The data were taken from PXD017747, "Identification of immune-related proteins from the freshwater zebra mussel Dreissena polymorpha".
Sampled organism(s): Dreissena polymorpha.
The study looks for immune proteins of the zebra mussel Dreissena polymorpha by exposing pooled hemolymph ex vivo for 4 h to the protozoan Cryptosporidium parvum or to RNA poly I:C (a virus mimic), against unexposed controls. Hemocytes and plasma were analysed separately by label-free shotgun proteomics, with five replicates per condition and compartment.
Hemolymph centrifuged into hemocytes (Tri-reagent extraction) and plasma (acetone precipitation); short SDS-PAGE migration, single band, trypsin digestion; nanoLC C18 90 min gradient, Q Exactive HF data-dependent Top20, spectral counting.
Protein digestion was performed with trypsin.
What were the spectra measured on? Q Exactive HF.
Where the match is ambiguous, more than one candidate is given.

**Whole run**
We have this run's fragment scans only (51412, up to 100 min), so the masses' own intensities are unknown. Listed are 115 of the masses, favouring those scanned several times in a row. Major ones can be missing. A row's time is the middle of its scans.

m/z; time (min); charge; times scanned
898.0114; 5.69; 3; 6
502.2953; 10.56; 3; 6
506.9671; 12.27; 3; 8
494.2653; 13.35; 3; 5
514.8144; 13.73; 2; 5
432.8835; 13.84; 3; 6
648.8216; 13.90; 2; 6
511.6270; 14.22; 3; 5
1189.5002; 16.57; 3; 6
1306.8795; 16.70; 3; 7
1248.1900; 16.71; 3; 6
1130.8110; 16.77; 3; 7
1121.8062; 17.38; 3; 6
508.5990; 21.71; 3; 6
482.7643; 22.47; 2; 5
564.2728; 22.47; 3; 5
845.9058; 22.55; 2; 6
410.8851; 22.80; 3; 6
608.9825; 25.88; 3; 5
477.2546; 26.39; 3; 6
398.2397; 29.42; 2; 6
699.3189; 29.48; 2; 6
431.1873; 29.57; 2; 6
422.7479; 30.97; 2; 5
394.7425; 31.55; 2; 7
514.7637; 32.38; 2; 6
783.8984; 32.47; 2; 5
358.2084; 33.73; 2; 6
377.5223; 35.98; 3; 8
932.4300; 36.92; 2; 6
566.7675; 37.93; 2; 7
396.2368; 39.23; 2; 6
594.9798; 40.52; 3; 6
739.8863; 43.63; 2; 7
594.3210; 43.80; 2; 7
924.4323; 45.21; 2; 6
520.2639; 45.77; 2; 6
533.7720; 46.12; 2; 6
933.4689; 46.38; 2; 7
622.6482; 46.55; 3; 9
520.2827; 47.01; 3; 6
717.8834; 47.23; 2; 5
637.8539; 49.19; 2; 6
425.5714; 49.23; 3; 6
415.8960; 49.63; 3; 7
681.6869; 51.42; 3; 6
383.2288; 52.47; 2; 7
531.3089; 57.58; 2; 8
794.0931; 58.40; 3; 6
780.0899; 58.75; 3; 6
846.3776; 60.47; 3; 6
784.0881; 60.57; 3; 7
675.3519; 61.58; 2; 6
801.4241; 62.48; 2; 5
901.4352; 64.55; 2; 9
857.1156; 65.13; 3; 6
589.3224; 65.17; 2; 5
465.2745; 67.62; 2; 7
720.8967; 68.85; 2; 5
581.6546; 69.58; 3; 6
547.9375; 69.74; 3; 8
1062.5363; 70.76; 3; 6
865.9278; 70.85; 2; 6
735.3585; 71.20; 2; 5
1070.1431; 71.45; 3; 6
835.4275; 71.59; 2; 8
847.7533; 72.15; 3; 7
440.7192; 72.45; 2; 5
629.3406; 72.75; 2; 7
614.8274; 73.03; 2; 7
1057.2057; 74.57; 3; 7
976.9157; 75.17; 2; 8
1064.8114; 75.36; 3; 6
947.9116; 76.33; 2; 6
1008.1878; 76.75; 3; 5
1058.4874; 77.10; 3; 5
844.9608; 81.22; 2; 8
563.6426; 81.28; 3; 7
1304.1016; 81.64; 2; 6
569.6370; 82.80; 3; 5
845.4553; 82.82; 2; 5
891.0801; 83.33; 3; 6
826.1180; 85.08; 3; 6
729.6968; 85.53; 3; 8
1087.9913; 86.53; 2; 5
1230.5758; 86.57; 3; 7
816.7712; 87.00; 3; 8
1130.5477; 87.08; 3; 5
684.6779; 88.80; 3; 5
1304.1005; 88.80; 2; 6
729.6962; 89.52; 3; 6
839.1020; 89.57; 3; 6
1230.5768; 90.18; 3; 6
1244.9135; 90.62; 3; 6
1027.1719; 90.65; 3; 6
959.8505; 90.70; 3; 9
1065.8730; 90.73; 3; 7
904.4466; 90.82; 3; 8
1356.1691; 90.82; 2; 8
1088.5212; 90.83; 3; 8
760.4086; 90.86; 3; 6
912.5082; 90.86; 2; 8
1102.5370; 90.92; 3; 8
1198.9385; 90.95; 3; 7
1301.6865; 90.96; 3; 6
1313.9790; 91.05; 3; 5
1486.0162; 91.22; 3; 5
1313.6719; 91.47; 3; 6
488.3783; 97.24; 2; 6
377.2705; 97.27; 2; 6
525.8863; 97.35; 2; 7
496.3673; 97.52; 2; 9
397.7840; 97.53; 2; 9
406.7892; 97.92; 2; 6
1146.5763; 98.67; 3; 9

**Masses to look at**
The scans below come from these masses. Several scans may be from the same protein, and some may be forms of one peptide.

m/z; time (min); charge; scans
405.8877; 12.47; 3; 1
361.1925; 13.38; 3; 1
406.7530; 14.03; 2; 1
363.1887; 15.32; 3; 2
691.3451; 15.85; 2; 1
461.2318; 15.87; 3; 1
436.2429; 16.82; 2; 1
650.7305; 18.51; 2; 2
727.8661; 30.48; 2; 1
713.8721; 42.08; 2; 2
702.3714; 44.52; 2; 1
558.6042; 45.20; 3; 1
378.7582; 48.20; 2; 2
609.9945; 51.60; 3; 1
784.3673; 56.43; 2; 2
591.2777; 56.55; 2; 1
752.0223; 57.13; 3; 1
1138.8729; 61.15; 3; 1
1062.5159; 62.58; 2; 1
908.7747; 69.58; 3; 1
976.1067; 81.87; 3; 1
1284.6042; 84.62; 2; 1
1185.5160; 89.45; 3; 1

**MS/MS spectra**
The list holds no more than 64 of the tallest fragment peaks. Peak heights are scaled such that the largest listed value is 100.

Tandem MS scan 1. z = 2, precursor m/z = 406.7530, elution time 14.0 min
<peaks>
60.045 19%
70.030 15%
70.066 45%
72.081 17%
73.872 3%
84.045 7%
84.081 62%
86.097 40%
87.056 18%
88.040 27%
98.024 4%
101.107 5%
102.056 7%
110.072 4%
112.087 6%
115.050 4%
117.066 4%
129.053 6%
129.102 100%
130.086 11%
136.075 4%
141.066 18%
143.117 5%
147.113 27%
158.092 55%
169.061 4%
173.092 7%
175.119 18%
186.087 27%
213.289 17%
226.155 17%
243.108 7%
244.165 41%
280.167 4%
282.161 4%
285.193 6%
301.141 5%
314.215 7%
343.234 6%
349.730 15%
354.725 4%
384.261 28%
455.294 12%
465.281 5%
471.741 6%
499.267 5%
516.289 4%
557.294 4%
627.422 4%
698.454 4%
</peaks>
Sequence: NAGVKVPK, 0.99
Fragment matches: 129.10 (y1-18), 84.08 (immonium K-17), 158.09 (a2), 70.07 (immonium P), 244.17 (y2), 384.26 (GVKV internal), 147.11 (y1), 186.09 (b2), 87.06 (a1), 72.08 (immonium V), 226.16 (y2-18), 349.73 (y7^2+), 130.09 (y1-17), 243.11 (b3), 314.22 (y6^2+), 285.19 (GVK internal), 343.23 (y3), 101.11 (immonium K), 627.42 (y6), 169.06 (b2-17), 698.45 (y7)

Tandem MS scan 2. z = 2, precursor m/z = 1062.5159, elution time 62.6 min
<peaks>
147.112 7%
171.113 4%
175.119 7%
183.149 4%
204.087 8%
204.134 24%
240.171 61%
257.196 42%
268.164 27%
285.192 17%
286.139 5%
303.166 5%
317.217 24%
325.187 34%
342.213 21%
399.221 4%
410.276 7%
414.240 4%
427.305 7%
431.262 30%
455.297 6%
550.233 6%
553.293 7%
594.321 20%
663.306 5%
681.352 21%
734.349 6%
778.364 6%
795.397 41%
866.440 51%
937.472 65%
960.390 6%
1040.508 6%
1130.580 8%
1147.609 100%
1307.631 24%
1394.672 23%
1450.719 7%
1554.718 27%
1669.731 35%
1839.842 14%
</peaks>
Sequence: K(carb)IGIDC(cam)SC(cam)PIAANSYNLGK, 0.75 / (carb)-KIGIDC(cam)SC(cam)PIAANSYNLGK, 0.15
Localization is not certain.
Fragment matches (first sequence): 1147.61 (y11), 937.47 (y9), 866.44 (y8), 257.20 (a2), 795.40 (y7), 1669.73 (y15), 325.19 (b3-17), 431.26 (y4), 268.16 (b2-17), 317.22 (y3), 204.13 (y2), 1307.63 (y12), 1394.67 (y13), 681.35 (y6), 342.21 (b3), 594.32 (y5), 285.19 (b2), 1839.84 (y17), 1130.58 (y11-17), 427.31 (a4), 147.11 (y1), 553.29 (b5-17), 960.39 (b8-17), 455.30 (b4), 778.36 (y7-17), 286.14 (GID internal), 171.11 (IG internal), 399.22 (IGID internal)

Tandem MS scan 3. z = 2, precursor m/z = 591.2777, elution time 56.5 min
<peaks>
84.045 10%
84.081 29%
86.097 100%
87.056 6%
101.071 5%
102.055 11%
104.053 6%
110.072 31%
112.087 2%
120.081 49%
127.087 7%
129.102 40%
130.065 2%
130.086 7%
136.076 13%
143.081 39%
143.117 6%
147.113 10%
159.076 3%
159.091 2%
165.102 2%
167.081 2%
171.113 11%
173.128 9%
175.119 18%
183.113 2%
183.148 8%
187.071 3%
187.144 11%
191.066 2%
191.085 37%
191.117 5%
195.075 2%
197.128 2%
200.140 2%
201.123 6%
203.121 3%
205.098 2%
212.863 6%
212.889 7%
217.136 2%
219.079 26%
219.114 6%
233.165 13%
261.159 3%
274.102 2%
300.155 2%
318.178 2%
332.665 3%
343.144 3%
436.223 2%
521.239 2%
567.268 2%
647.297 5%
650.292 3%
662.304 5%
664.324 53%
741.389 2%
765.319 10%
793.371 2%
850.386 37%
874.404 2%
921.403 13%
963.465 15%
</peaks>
Sequence: SMIGEPMNFR, 0.99
Fragment matches: 86.10 (immonium L/I), 664.32 (y5), 120.08 (immonium F), 850.39 (y7), 191.09 (a2), 219.08 (b2), 175.12 (y1), 963.47 (y8), 171.11 (IG internal), 102.06 (immonium E), 84.05 (immonium E-18), 87.06 (immonium N), 104.05 (immonium M), 143.12 (IG-28 internal), 647.30 (y5-17), 332.67 (y5^2+), 159.08 (GE-28 internal), 343.14 (PMN internal), 187.07 (GE internal), 567.27 (y4), 300.16 (IGE internal), 112.09 (immonium R-17), 436.22 (y3), 793.37 (y6)

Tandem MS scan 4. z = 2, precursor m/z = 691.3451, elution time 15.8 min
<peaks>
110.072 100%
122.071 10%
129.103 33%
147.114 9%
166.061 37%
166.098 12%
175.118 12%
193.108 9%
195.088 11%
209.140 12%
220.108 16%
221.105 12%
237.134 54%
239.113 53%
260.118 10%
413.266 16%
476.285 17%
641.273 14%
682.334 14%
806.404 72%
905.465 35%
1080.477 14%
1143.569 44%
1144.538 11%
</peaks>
Sequence: HTTHVGTGDITSR, 0.90
Fragment matches: 110.07 (immonium H), 806.40 (y8), 237.13 (HV internal), 239.11 (b2), 1143.57 (y11), 905.47 (y9), 476.29 (y4), 682.33 (precursor-18^2+), 175.12 (y1), 209.14 (HV-28 internal), 221.11 (b2-18)

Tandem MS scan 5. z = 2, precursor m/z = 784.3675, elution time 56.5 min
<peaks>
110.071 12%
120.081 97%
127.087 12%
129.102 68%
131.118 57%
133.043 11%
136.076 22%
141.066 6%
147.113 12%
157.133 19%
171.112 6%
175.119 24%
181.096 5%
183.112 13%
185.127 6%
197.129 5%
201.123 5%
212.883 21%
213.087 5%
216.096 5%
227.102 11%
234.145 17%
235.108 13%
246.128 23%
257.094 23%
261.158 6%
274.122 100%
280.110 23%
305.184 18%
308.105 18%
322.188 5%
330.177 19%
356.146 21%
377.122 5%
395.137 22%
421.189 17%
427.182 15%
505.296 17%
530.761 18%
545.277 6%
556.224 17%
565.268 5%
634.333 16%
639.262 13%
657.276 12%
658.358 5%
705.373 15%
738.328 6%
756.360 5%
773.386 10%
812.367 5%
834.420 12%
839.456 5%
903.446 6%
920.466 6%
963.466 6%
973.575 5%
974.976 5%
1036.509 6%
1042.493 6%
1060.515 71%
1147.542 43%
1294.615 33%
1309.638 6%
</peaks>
Sequence: IC(cam)FSPEEAETVASK, 0.99
Fragment matches: 274.12 (b2), 120.08 (immonium F), 1060.52 (y10), 129.10 (y1-18), 1147.54 (y11), 1294.62 (y12), 246.13 (a2), 280.11 (C(cam)F-28 internal), 395.14 (C(cam)FS internal), 356.15 (PEE internal), 305.18 (y3), 530.76 (y10^2+), 308.11 (C(cam)F internal), 421.19 (b3), 556.22 (PEEAE internal), 234.15 (y2), 505.30 (y5), 634.33 (y6), 705.37 (y7), 427.18 (PEEA internal), 235.11 (FS internal), 183.11 (TV-18 internal), 834.42 (y8), 147.11 (y1), 657.28 (PEEAET internal), 227.10 (PE internal), 133.04 (immonium C(cam)), 1042.49 (y10-18), 963.47 (y9), 171.11 (VA internal), 201.12 (TV internal), 565.27 (y11-18^2+)

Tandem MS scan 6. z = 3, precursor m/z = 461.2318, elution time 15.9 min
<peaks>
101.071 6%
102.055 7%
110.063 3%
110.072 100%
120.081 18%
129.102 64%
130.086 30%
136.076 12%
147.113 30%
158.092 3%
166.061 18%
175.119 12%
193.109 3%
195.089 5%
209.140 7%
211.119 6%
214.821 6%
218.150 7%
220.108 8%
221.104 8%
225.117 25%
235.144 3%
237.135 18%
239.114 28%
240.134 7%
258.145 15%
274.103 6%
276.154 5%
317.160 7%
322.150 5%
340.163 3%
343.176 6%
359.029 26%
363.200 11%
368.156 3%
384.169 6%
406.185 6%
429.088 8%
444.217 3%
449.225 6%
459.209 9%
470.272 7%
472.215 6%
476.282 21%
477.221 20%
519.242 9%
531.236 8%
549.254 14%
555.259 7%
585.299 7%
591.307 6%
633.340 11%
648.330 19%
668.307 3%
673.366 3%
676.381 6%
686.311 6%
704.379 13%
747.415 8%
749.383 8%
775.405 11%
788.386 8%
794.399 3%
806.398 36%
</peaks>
Same neutral mass as scan 4, in a different charge state and at about the same time. Shared peaks include scan 4's b2, y1, y4 and y8.
Sequence: HTTHVGTGDITSR, 0.99
Fragment matches: 110.07 (immonium H), 806.40 (y8), 239.11 (b2), 476.28 (y4), 477.22 (b4), 648.33 (y6), 258.15 (VGT internal), 175.12 (y1), 363.20 (y3), 459.21 (b4-18), 221.10 (b2-18), 788.39 (y8-18), 749.38 (y7), 317.16 (b6^2+), 240.13 (VGT-18 internal), 449.23 (a4), 211.12 (a2), 274.10 (TGD internal), 591.31 (y5), 322.15 (b3-18), 340.16 (b3), 158.09 (y1-17)

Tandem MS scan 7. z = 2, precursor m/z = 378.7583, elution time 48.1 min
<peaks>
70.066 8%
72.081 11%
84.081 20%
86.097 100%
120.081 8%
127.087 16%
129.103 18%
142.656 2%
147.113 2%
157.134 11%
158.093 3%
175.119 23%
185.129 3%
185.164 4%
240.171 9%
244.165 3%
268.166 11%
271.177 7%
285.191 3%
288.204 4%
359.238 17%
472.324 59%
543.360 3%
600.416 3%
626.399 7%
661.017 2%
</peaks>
Sequence: none found

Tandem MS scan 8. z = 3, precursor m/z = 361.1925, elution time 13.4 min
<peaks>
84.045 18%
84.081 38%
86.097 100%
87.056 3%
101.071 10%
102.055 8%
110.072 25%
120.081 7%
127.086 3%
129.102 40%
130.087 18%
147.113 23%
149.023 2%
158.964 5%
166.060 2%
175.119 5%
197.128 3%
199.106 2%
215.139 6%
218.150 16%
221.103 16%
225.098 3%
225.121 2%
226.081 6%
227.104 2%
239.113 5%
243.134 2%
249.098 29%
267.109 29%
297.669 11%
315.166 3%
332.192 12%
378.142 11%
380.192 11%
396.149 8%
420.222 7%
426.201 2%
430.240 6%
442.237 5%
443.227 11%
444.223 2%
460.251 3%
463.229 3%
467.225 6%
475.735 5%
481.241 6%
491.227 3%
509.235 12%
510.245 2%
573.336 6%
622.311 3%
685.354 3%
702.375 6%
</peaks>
Sequence: LEHEIQNAK, 0.99
Fragment matches: 86.10 (immonium L/I), 129.10 (y1-18), 84.08 (immonium K-17), 249.10 (EH-18 internal), 267.11 (EH internal), 110.07 (immonium H), 147.11 (y1), 84.05 (immonium E-18), 130.09 (y1-17), 218.15 (y2), 332.19 (y3), 509.24 (b4), 443.23 (y4-17), 378.14 (EHE-18 internal), 380.19 (b3), 101.07 (immonium Q), 102.06 (immonium E), 396.15 (EHE internal), 420.22 (y7^2+), 702.38 (y6), 573.34 (y5), 481.24 (a4), 215.14 (a2), 442.24 (y4-18), 239.11 (EH-28 internal), 475.74 (y8-18^2+), 87.06 (immonium N), 315.17 (y3-17), 460.25 (y4), 491.23 (b4-18), 685.35 (y6-17), 622.31 (b5), 243.13 (b2), 225.12 (b2-18)

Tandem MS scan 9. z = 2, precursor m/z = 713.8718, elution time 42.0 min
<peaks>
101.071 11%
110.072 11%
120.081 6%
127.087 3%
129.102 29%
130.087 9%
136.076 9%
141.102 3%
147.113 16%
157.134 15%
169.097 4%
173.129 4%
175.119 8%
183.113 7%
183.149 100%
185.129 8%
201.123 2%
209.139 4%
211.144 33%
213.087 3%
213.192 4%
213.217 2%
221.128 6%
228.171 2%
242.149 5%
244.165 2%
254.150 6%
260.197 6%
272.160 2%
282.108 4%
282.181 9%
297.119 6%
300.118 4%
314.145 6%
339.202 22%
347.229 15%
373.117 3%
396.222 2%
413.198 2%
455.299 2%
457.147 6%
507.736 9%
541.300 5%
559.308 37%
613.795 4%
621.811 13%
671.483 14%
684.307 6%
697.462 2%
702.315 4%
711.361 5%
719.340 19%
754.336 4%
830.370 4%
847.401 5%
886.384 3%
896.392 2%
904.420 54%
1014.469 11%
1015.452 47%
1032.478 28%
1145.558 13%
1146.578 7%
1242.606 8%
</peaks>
Sequence: LAPIQGQC(cam)PDSLK, 0.99
Fragment matches: 183.15 (PI-28 internal), 904.42 (y8), 1015.45 (y9-17), 559.31 (y5), 211.14 (PI internal), 129.10 (y1-18), 1032.48 (y9), 339.20 (PIQ internal), 719.34 (y6), 147.11 (y1), 157.13 (a2), 347.23 (y3), 1145.56 (y10), 621.81 (y11^2+), 101.07 (immonium Q), 1014.47 (y9-18), 282.18 (b3), 130.09 (y1-17), 507.74 (y9-18^2+), 1242.61 (y11), 185.13 (b2), 183.11 (SL-18 internal), 260.20 (y2), 314.15 (QGQ internal), 847.40 (y7), 541.30 (y5-18), 242.15 (IQ internal), 173.13 (SL-28 internal), 830.37 (y7-17), 169.10 (AP internal), 300.12 (PDS internal), 282.11 (PDS-18 internal), 702.32 (y6-17), 141.10 (AP-28 internal), 373.12 (C(cam)PD internal), 213.09 (PD internal), 201.12 (SL internal), 396.22 (PIQG internal)

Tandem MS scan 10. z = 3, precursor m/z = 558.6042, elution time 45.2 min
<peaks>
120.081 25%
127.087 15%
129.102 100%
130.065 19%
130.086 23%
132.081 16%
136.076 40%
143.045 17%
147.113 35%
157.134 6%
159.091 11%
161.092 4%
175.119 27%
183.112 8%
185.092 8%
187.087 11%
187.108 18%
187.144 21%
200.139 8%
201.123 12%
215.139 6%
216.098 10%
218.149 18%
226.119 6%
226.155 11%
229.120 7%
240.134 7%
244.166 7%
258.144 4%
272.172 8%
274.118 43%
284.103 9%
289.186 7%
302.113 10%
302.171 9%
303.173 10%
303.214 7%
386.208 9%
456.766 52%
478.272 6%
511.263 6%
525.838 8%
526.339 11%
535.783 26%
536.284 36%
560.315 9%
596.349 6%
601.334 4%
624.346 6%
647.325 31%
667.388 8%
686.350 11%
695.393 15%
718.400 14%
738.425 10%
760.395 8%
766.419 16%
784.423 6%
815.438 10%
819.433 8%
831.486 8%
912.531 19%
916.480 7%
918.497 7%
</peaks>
Sequence: DWSQEDPREQLAAK at M+1, 0.90
Fragment matches: 129.10 (y1-18), 456.77 (y8^2+), 274.12 (a2), 147.11 (y1), 130.09 (y1-17), 912.53 (y8), 218.15 (y2), 201.12 (y2-17), 159.09 (immonium W), 686.35 (y12^2+), 302.11 (b2), 284.10 (b2-18), 200.14 (y2-18), 289.19 (y3), 511.26 (PREQ internal), 624.35 (PREQL internal)

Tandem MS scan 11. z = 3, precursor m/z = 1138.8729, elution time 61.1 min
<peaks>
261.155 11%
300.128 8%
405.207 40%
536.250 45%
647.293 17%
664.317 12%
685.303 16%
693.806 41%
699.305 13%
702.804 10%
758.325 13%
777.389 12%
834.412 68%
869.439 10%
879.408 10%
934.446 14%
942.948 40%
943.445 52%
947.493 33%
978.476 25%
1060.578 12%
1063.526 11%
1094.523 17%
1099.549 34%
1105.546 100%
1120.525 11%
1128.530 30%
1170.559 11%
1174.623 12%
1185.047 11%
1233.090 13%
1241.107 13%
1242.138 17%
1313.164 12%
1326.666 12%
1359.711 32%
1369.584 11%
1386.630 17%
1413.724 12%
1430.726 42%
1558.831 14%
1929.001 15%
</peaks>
Sequence: none found

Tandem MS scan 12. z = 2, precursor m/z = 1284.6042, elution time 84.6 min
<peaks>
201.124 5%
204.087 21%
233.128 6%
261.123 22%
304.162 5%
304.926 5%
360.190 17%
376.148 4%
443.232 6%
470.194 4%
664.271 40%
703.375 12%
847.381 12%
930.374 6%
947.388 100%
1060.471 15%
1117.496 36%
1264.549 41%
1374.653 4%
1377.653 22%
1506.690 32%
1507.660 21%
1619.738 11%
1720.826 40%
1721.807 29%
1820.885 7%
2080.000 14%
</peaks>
Sequence: GDVTDPYVTIEIFGIPADC(cam)AEER at M+1, 0.90
Fragment matches: 947.39 (y8), 1264.55 (y11), 664.27 (y5), 1720.83 (y15), 1117.50 (y10), 1506.69 (y13), 261.12 (PY internal), 1377.65 (y12), 360.19 (PYV internal), 1060.47 (y9), 2080.00 (y18), 847.38 (b8), 233.13 (PY-28 internal), 304.16 (y2), 201.12 (VT internal), 376.15 (DPY internal)

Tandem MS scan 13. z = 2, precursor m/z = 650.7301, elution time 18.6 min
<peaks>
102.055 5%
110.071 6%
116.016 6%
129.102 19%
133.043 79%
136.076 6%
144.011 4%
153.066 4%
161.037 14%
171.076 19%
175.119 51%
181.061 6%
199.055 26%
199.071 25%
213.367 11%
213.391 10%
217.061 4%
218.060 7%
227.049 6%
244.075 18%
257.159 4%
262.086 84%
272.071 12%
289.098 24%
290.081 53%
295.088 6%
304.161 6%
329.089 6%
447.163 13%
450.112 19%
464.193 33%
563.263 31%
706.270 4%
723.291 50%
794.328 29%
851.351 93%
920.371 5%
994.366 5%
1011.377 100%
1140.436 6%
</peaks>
Sequence: C(cam)EC(cam)GAC(cam)VC(cam)ER, 0.99
Fragment matches: 1011.38 (y8), 851.35 (y7), 262.09 (a2), 133.04 (a1), 290.08 (b2), 175.12 (y1), 723.29 (y5), 464.19 (y3), 563.26 (y4), 794.33 (y6), 289.10 (C(cam)GA internal), 450.11 (b3), 447.16 (y3-17), 272.07 (b2-18), 218.06 (C(cam)G internal), 304.16 (y2), 1140.44 (y9), 994.37 (y8-17), 102.06 (immonium E), 706.27 (y5-17)

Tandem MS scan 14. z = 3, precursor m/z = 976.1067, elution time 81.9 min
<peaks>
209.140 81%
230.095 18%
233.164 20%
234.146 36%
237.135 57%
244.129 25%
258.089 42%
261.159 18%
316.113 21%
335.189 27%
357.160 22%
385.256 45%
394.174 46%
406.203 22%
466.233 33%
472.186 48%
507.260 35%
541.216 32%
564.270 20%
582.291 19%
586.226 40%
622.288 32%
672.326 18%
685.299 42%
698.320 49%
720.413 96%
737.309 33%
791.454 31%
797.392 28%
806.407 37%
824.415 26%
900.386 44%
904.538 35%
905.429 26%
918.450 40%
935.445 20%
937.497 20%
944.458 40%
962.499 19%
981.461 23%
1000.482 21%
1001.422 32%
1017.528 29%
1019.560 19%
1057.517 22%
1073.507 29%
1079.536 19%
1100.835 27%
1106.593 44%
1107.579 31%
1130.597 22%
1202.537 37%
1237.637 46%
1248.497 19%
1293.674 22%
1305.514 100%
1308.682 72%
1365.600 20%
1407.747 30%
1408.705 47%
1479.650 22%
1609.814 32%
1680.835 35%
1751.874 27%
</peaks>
Sequence: IFGTYIEIPC(cam)VDNVGSC(cam)TYDDLC(cam)SK, 0.99
Fragment matches: 1305.51 (y11), 472.19 (PC(cam)VD internal), 1408.71 (b12), 394.17 (y3), 900.39 (y7), 685.30 (PC(cam)VDNV internal), 586.23 (PC(cam)VDN internal), 806.41 (b7-18), 234.15 (y2), 507.26 (y4), 737.31 (y6), 1001.42 (y8), 622.29 (y5), 824.42 (b7), 244.13 (VGS internal), 1293.67 (b11), 357.16 (PC(cam)V internal), 937.50 (b8), 233.16 (a2), 1248.50 (y10), 582.29 (b5), 261.16 (b2)

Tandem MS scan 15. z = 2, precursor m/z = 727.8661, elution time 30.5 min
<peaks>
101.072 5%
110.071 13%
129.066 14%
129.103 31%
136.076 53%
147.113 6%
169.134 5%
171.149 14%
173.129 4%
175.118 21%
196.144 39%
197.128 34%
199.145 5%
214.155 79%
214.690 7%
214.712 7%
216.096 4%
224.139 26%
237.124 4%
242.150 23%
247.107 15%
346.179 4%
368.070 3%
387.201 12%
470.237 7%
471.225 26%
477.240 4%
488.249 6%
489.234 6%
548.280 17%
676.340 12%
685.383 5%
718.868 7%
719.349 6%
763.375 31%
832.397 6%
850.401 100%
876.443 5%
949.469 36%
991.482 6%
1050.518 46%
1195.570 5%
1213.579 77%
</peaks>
Sequence: QIYTVSSQASQSR, 0.99
Fragment matches: 850.40 (y8), 214.16 (a2), 1213.58 (y11), 136.08 (immonium Y), 1050.52 (y10), 949.47 (y9), 763.38 (y7), 224.14 (b2-18), 242.15 (b2), 175.12 (y1), 548.28 (y5), 676.34 (y6), 387.20 (b3-18), 718.87 (precursor-18^2+), 489.23 (b4-17), 488.25 (b4-18), 719.35 (precursor-17^2+), 832.40 (y8-18), 101.07 (a1), 1195.57 (y11-18), 216.10 (SQ internal), 477.24 (y4)

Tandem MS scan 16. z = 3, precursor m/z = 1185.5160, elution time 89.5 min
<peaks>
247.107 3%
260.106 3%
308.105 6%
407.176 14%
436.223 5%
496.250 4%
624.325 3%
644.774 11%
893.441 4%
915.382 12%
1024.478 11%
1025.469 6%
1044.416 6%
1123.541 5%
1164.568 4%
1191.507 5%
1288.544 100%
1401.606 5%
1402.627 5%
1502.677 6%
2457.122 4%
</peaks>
Sequence: FC(cam)VLDDDYIGDEFIGQ(deam)YTIPFEC(cam)MQTGYR at M+1, 0.45 / FC(cam)VLDDDYIGDEFIGQYTIPFEC(cam)MQTGYR at M+2, 0.45
The extra dalton could be deamidation or an isotope peak.
Fragment matches (first sequence): 1288.54 (y10), 407.18 (b3), 915.38 (y7), 644.77 (y10^2+), 1044.42 (y8), 1502.68 (y12), 308.11 (b2), 1402.63 (y23^2+), 1191.51 (y9), 1401.61 (y11), 496.25 (y4), 260.11 (C(cam)V internal)

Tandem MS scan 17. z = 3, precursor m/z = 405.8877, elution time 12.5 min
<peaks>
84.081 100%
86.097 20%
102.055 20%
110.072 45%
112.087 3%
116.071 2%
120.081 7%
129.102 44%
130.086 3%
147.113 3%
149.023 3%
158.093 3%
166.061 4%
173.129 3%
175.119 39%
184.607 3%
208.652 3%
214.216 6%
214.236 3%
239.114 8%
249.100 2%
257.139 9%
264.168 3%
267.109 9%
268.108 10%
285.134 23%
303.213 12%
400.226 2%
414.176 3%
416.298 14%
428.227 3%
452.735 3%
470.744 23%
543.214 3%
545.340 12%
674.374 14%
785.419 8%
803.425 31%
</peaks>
Sequence: KFHEEEIKR, 0.99
Fragment matches: 84.08 (immonium K-17), 110.07 (immonium H), 175.12 (y1), 803.43 (y6), 470.74 (y7^2+), 285.13 (FH internal), 102.06 (immonium E), 86.10 (immonium L/I), 416.30 (y3), 674.37 (y5), 545.34 (y4), 303.21 (y2), 267.11 (HE internal), 257.14 (FH-28 internal), 239.11 (HE-28 internal), 785.42 (y6-18), 120.08 (immonium F), 208.65 (y3^2+), 414.18 (FHE internal), 264.17 (y4-18^2+), 112.09 (immonium R-17), 158.09 (y1-17), 249.10 (HE-18 internal)

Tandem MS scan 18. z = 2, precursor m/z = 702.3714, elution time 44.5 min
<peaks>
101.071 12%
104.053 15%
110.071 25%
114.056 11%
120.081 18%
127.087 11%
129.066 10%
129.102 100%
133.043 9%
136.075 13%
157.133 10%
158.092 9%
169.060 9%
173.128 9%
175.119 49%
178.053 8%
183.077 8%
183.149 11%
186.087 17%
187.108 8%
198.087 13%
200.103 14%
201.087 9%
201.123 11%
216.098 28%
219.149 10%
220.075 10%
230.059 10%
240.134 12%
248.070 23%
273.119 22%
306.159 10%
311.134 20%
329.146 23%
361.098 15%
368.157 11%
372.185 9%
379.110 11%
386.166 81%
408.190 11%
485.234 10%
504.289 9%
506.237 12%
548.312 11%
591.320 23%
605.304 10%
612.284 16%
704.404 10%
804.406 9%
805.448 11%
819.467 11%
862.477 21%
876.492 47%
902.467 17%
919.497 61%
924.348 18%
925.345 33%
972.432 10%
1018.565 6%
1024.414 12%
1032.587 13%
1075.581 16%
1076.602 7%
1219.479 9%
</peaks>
Sequence: no peptide assigned

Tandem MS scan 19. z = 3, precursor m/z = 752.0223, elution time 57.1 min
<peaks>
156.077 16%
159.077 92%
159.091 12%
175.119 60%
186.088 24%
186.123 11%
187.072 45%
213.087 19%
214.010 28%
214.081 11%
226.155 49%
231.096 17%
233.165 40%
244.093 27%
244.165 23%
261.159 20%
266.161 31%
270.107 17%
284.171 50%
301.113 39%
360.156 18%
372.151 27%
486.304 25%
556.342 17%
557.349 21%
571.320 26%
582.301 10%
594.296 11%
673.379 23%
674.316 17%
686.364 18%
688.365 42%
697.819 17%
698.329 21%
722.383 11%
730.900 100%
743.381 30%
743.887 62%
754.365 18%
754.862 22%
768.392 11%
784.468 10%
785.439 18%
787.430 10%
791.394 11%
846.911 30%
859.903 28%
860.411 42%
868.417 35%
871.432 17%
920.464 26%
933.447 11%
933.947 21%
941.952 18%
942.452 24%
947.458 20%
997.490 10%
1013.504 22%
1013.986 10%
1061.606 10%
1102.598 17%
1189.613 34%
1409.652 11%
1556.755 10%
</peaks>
Sequence: DAGGAFGK(carb)IEAGREEEYFHK, 0.35
Fragment matches: 159.08 (a2), 284.17 (y2), 187.07 (b2), 860.41 (b9), 301.11 (b4), 868.42 (y14^2+), 266.16 (y2-18), 859.90 (y14-17^2+), 244.09 (b3), 372.15 (b5), 942.45 (y15^2+ isotope), 186.09 (AGG internal), 754.86 (y12^2+ isotope), 933.95 (y15-17^2+ isotope), 754.37 (y12^2+), 941.95 (y15^2+), 697.82 (y11^2+), 594.30 (y4), 933.45 (y15-17^2+), 997.49 (y17-17^2+)

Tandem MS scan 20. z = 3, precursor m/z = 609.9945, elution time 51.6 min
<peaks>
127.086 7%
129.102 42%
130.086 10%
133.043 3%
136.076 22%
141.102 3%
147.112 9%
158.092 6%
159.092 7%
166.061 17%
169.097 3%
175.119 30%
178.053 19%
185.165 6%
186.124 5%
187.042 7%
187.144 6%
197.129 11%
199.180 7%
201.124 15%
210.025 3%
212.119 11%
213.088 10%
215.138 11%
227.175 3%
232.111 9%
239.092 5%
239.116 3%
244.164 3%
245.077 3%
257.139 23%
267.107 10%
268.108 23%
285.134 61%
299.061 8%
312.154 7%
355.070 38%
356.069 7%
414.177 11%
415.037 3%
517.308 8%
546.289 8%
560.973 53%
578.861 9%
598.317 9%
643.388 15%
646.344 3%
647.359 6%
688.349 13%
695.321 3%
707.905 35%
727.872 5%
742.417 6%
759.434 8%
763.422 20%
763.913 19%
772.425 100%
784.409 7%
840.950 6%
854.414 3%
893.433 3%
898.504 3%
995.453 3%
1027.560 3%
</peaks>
Sequence: FHEEEIKRLEASLAR, 0.99
Fragment matches: 772.43 (y13^2+), 285.13 (b2), 560.97 (y14^3+), 707.91 (y12^2+), 175.12 (y1), 257.14 (a2), 763.42 (y13-18^2+), 763.91 (y13-17^2+), 201.12 (SL internal), 643.39 (y11^2+), 414.18 (b3), 267.11 (HE internal), 578.86 (y10^2+), 517.31 (y5), 759.43 (y7), 742.42 (y7-17), 840.95 (y14^2+), 158.09 (y1-17), 898.50 (y8-17), 239.12 (HE-28 internal), 646.34 (y6)

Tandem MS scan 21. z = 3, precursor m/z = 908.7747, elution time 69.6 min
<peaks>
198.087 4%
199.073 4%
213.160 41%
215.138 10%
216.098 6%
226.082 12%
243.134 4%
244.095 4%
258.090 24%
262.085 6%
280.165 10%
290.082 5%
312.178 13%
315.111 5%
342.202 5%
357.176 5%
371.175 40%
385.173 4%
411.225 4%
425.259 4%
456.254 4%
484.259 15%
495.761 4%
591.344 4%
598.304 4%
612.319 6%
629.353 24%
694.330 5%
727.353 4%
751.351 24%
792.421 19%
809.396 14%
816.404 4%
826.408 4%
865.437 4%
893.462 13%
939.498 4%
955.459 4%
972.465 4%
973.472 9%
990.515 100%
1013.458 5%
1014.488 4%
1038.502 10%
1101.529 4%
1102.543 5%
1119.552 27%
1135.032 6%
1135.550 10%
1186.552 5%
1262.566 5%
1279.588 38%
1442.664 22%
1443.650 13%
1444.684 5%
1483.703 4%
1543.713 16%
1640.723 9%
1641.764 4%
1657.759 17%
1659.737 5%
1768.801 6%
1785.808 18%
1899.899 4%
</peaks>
Sequence: VLENPC(cam)LIQNTYC(cam)EPTYGFIHR, 0.90
Fragment matches: 990.52 (y8), 213.16 (b2), 371.18 (PC(cam)L internal), 1279.59 (y10), 1119.55 (y9), 629.35 (y5), 258.09 (PC(cam) internal), 1442.66 (y11), 792.42 (y6), 1785.81 (y14), 1657.76 (y13), 1543.71 (y12), 484.26 (PC(cam)LI internal), 809.40 (b7-17), 893.46 (y7), 312.18 (y2), 226.08 (EN-18 internal), 215.14 (LE-28 internal), 1640.72 (y13-17), 1135.03 (y18^2+), 216.10 (NT internal), 612.32 (y5-17), 1768.80 (y14-17), 262.09 (C(cam)E-28 internal), 1102.54 (y9-17), 1262.57 (y10-17), 342.20 (b3), 290.08 (C(cam)E internal), 357.18 (LEN internal), 244.10 (EN internal), 198.09 (NT-18 internal), 939.50 (b8), 243.13 (LE internal), 425.26 (y3), 826.41 (b7), 495.76 (y8^2+)

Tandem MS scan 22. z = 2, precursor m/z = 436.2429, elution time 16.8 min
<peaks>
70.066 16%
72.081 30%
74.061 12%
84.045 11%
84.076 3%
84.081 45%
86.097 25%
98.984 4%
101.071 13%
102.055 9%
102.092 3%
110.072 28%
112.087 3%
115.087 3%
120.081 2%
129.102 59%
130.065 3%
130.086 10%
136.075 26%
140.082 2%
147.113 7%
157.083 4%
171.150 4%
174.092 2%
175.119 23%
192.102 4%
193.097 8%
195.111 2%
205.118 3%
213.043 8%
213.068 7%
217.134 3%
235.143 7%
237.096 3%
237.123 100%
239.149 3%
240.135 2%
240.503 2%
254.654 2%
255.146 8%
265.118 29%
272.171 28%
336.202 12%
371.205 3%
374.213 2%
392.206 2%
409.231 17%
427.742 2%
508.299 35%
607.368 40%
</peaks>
Sequence: TYVVHPR, 0.99
Fragment matches: 237.12 (a2), 607.37 (y5), 508.30 (y4), 72.08 (immonium V), 265.12 (b2), 110.07 (immonium H), 272.17 (y2), 136.08 (immonium Y), 175.12 (y1), 409.23 (y3), 70.07 (immonium P), 74.06 (a1), 336.20 (VVH internal), 255.15 (y2-17), 112.09 (immonium R-17), 392.21 (y3-17), 254.65 (y4^2+)

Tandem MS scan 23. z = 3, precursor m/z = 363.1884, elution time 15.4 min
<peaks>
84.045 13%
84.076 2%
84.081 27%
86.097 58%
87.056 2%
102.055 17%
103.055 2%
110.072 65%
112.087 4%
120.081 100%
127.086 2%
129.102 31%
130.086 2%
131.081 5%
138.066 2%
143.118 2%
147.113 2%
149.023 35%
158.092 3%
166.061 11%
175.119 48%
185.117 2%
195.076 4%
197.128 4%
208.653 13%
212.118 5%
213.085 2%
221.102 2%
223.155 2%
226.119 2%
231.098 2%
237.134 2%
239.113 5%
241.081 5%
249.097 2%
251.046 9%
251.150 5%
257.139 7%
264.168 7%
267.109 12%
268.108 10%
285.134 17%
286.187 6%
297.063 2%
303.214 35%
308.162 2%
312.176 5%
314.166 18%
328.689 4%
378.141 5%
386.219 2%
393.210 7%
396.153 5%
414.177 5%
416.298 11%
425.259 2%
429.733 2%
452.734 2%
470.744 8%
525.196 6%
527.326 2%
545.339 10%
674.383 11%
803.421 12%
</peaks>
Against scan 17, this peptide measures about 128.10 Da lighter. Recurring here: that scan's y1, y2, y3, y3^2+, y4, y5, y6 and y7^2+.
Sequence: FHEEEIKR, 0.99
Fragment matches: 120.08 (immonium F), 110.07 (immonium H), 86.10 (immonium L/I), 175.12 (y1), 303.21 (y2), 84.08 (immonium K-17), 314.17 (y7^3+), 102.06 (immonium E), 285.13 (b2), 84.05 (immonium E-18), 208.65 (y3^2+), 803.42 (y6), 267.11 (HE internal), 674.38 (y5), 416.30 (y3), 545.34 (y4), 470.74 (y7^2+), 393.21 (y6-18^2+), 264.17 (y4-18^2+), 257.14 (a2), 525.20 (HEEE internal), 286.19 (y2-17), 396.15 (HEE internal), 414.18 (b3), 378.14 (HEE-18 internal), 239.11 (HE-28 internal), 328.69 (y5-18^2+), 112.09 (immonium R-17), 158.09 (y1-17), 249.10 (HE-18 internal), 527.33 (y4-18)

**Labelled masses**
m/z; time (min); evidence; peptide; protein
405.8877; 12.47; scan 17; KFHEEEIKR; ATP synthase F1 subunit epsilon (A0A9D4DGW9)
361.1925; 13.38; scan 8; LEHEIQNAK; Integrin beta (A0A9D4HFH2)
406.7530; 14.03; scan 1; NAGVKVPK; Succinate--CoA ligase [ADP-forming] subunit beta, mitochondrial (A0A9D4G698)
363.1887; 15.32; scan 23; FHEEEIKR; ATP synthase F1 subunit epsilon (A0A9D4DGW9)
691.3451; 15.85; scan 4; HTTHVGTGDITSR; CRIB domain-containing protein (A0A9D4JEJ4)
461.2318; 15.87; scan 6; HTTHVGTGDITSR; CRIB domain-containing protein (A0A9D4JEJ4)
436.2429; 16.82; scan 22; TYVVHPR; NIPSNAP domain-containing protein (A0A9D4ITY3)
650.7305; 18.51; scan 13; C(cam)EC(cam)GAC(cam)VC(cam)ER; Integrin beta (A0A9D4HFH2)
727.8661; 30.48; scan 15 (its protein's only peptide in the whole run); QIYTVSSQASQSR; Uncharacterized protein (A0A9D4F193) (rests on one peptide)
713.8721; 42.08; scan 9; LAPIQGQC(cam)PDSLK; MD-2-related lipid-recognition domain-containing protein (A0A9D4K845)
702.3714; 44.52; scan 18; unlabelled; -
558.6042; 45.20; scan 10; DWSQEDPREQLAAK at M+1; Succinate--CoA ligase [ADP-forming] subunit beta, mitochondrial (A0A9D4G698)
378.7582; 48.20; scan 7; unlabelled; -
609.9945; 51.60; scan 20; FHEEEIKRLEASLAR; ATP synthase F1 subunit epsilon (A0A9D4DGW9)
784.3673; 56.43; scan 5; IC(cam)FSPEEAETVASK; Succinate--CoA ligase [ADP-forming] subunit beta, mitochondrial (A0A9D4G698)
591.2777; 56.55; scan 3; SMIGEPMNFR; CRIB domain-containing protein (A0A9D4JEJ4)
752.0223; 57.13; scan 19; DAGGAFGK(carb)IEAGREEEYFHK (only a guess); ATP synthase F1 subunit epsilon (A0A9D4DGW9), if the peptide is right
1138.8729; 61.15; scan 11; unlabelled; -
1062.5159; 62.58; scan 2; K(carb)IGIDC(cam)SC(cam)PIAANSYNLGK (site uncertain); MD-2-related lipid-recognition domain-containing protein (A0A9D4K845)
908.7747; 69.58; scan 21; VLENPC(cam)LIQNTYC(cam)EPTYGFIHR; Integrin beta (A0A9D4HFH2)
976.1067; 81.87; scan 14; IFGTYIEIPC(cam)VDNVGSC(cam)TYDDLC(cam)SK; MD-2-related lipid-recognition domain-containing protein (A0A9D4K845)
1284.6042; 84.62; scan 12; GDVTDPYVTIEIFGIPADC(cam)AEER at M+1; Phosphoinositide phospholipase C (A0A9D4S916)
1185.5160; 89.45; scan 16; FC(cam)VLDDDYIGDEFIGQ(deam)YTIPFEC(cam)MQTGYR at M+1 (uncertain); Phosphoinositide phospholipase C (A0A9D4S916)

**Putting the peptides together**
- Scans 1, 5 and 10: 3 peptides of Succinate--CoA ligase [ADP-forming] subunit beta, mitochondrial (DPMN_137874, A0A9D4G698). These scans cover residues 47-54, 106-119 and 279-292 of its 449 residues.
- Scans 2, 9 and 14: 3 peptides of MD-2-related lipid-recognition domain-containing protein (DPMN_108049, A0A9D4K845). These scans cover residues 110-166 of its 204 residues.
- Scans 3, 4 and 6: 2 peptides of CRIB domain-containing protein (DPMN_138328, A0A9D4JEJ4). These scans cover residues 27-49 of its 90 residues.
- Scans 8, 13 and 21: 3 peptides of Integrin beta (DPMN_058426, A0A9D4HFH2). These scans cover residues 188-209, 616-625 and 761-769 of its 795 residues.
- Scans 12 and 16: 2 peptides of Phosphoinositide phospholipase C (DPMN_018339, A0A9D4S916). These scans cover residues 683-705 and 736-764 of its 899 residues.
- Scans 17, 20 and 23: 3 peptides of ATP synthase F1 subunit epsilon (DPMN_183080, A0A9D4DGW9). These scans cover residues 96-111 of its 127 residues. Scan 19 may belong here too.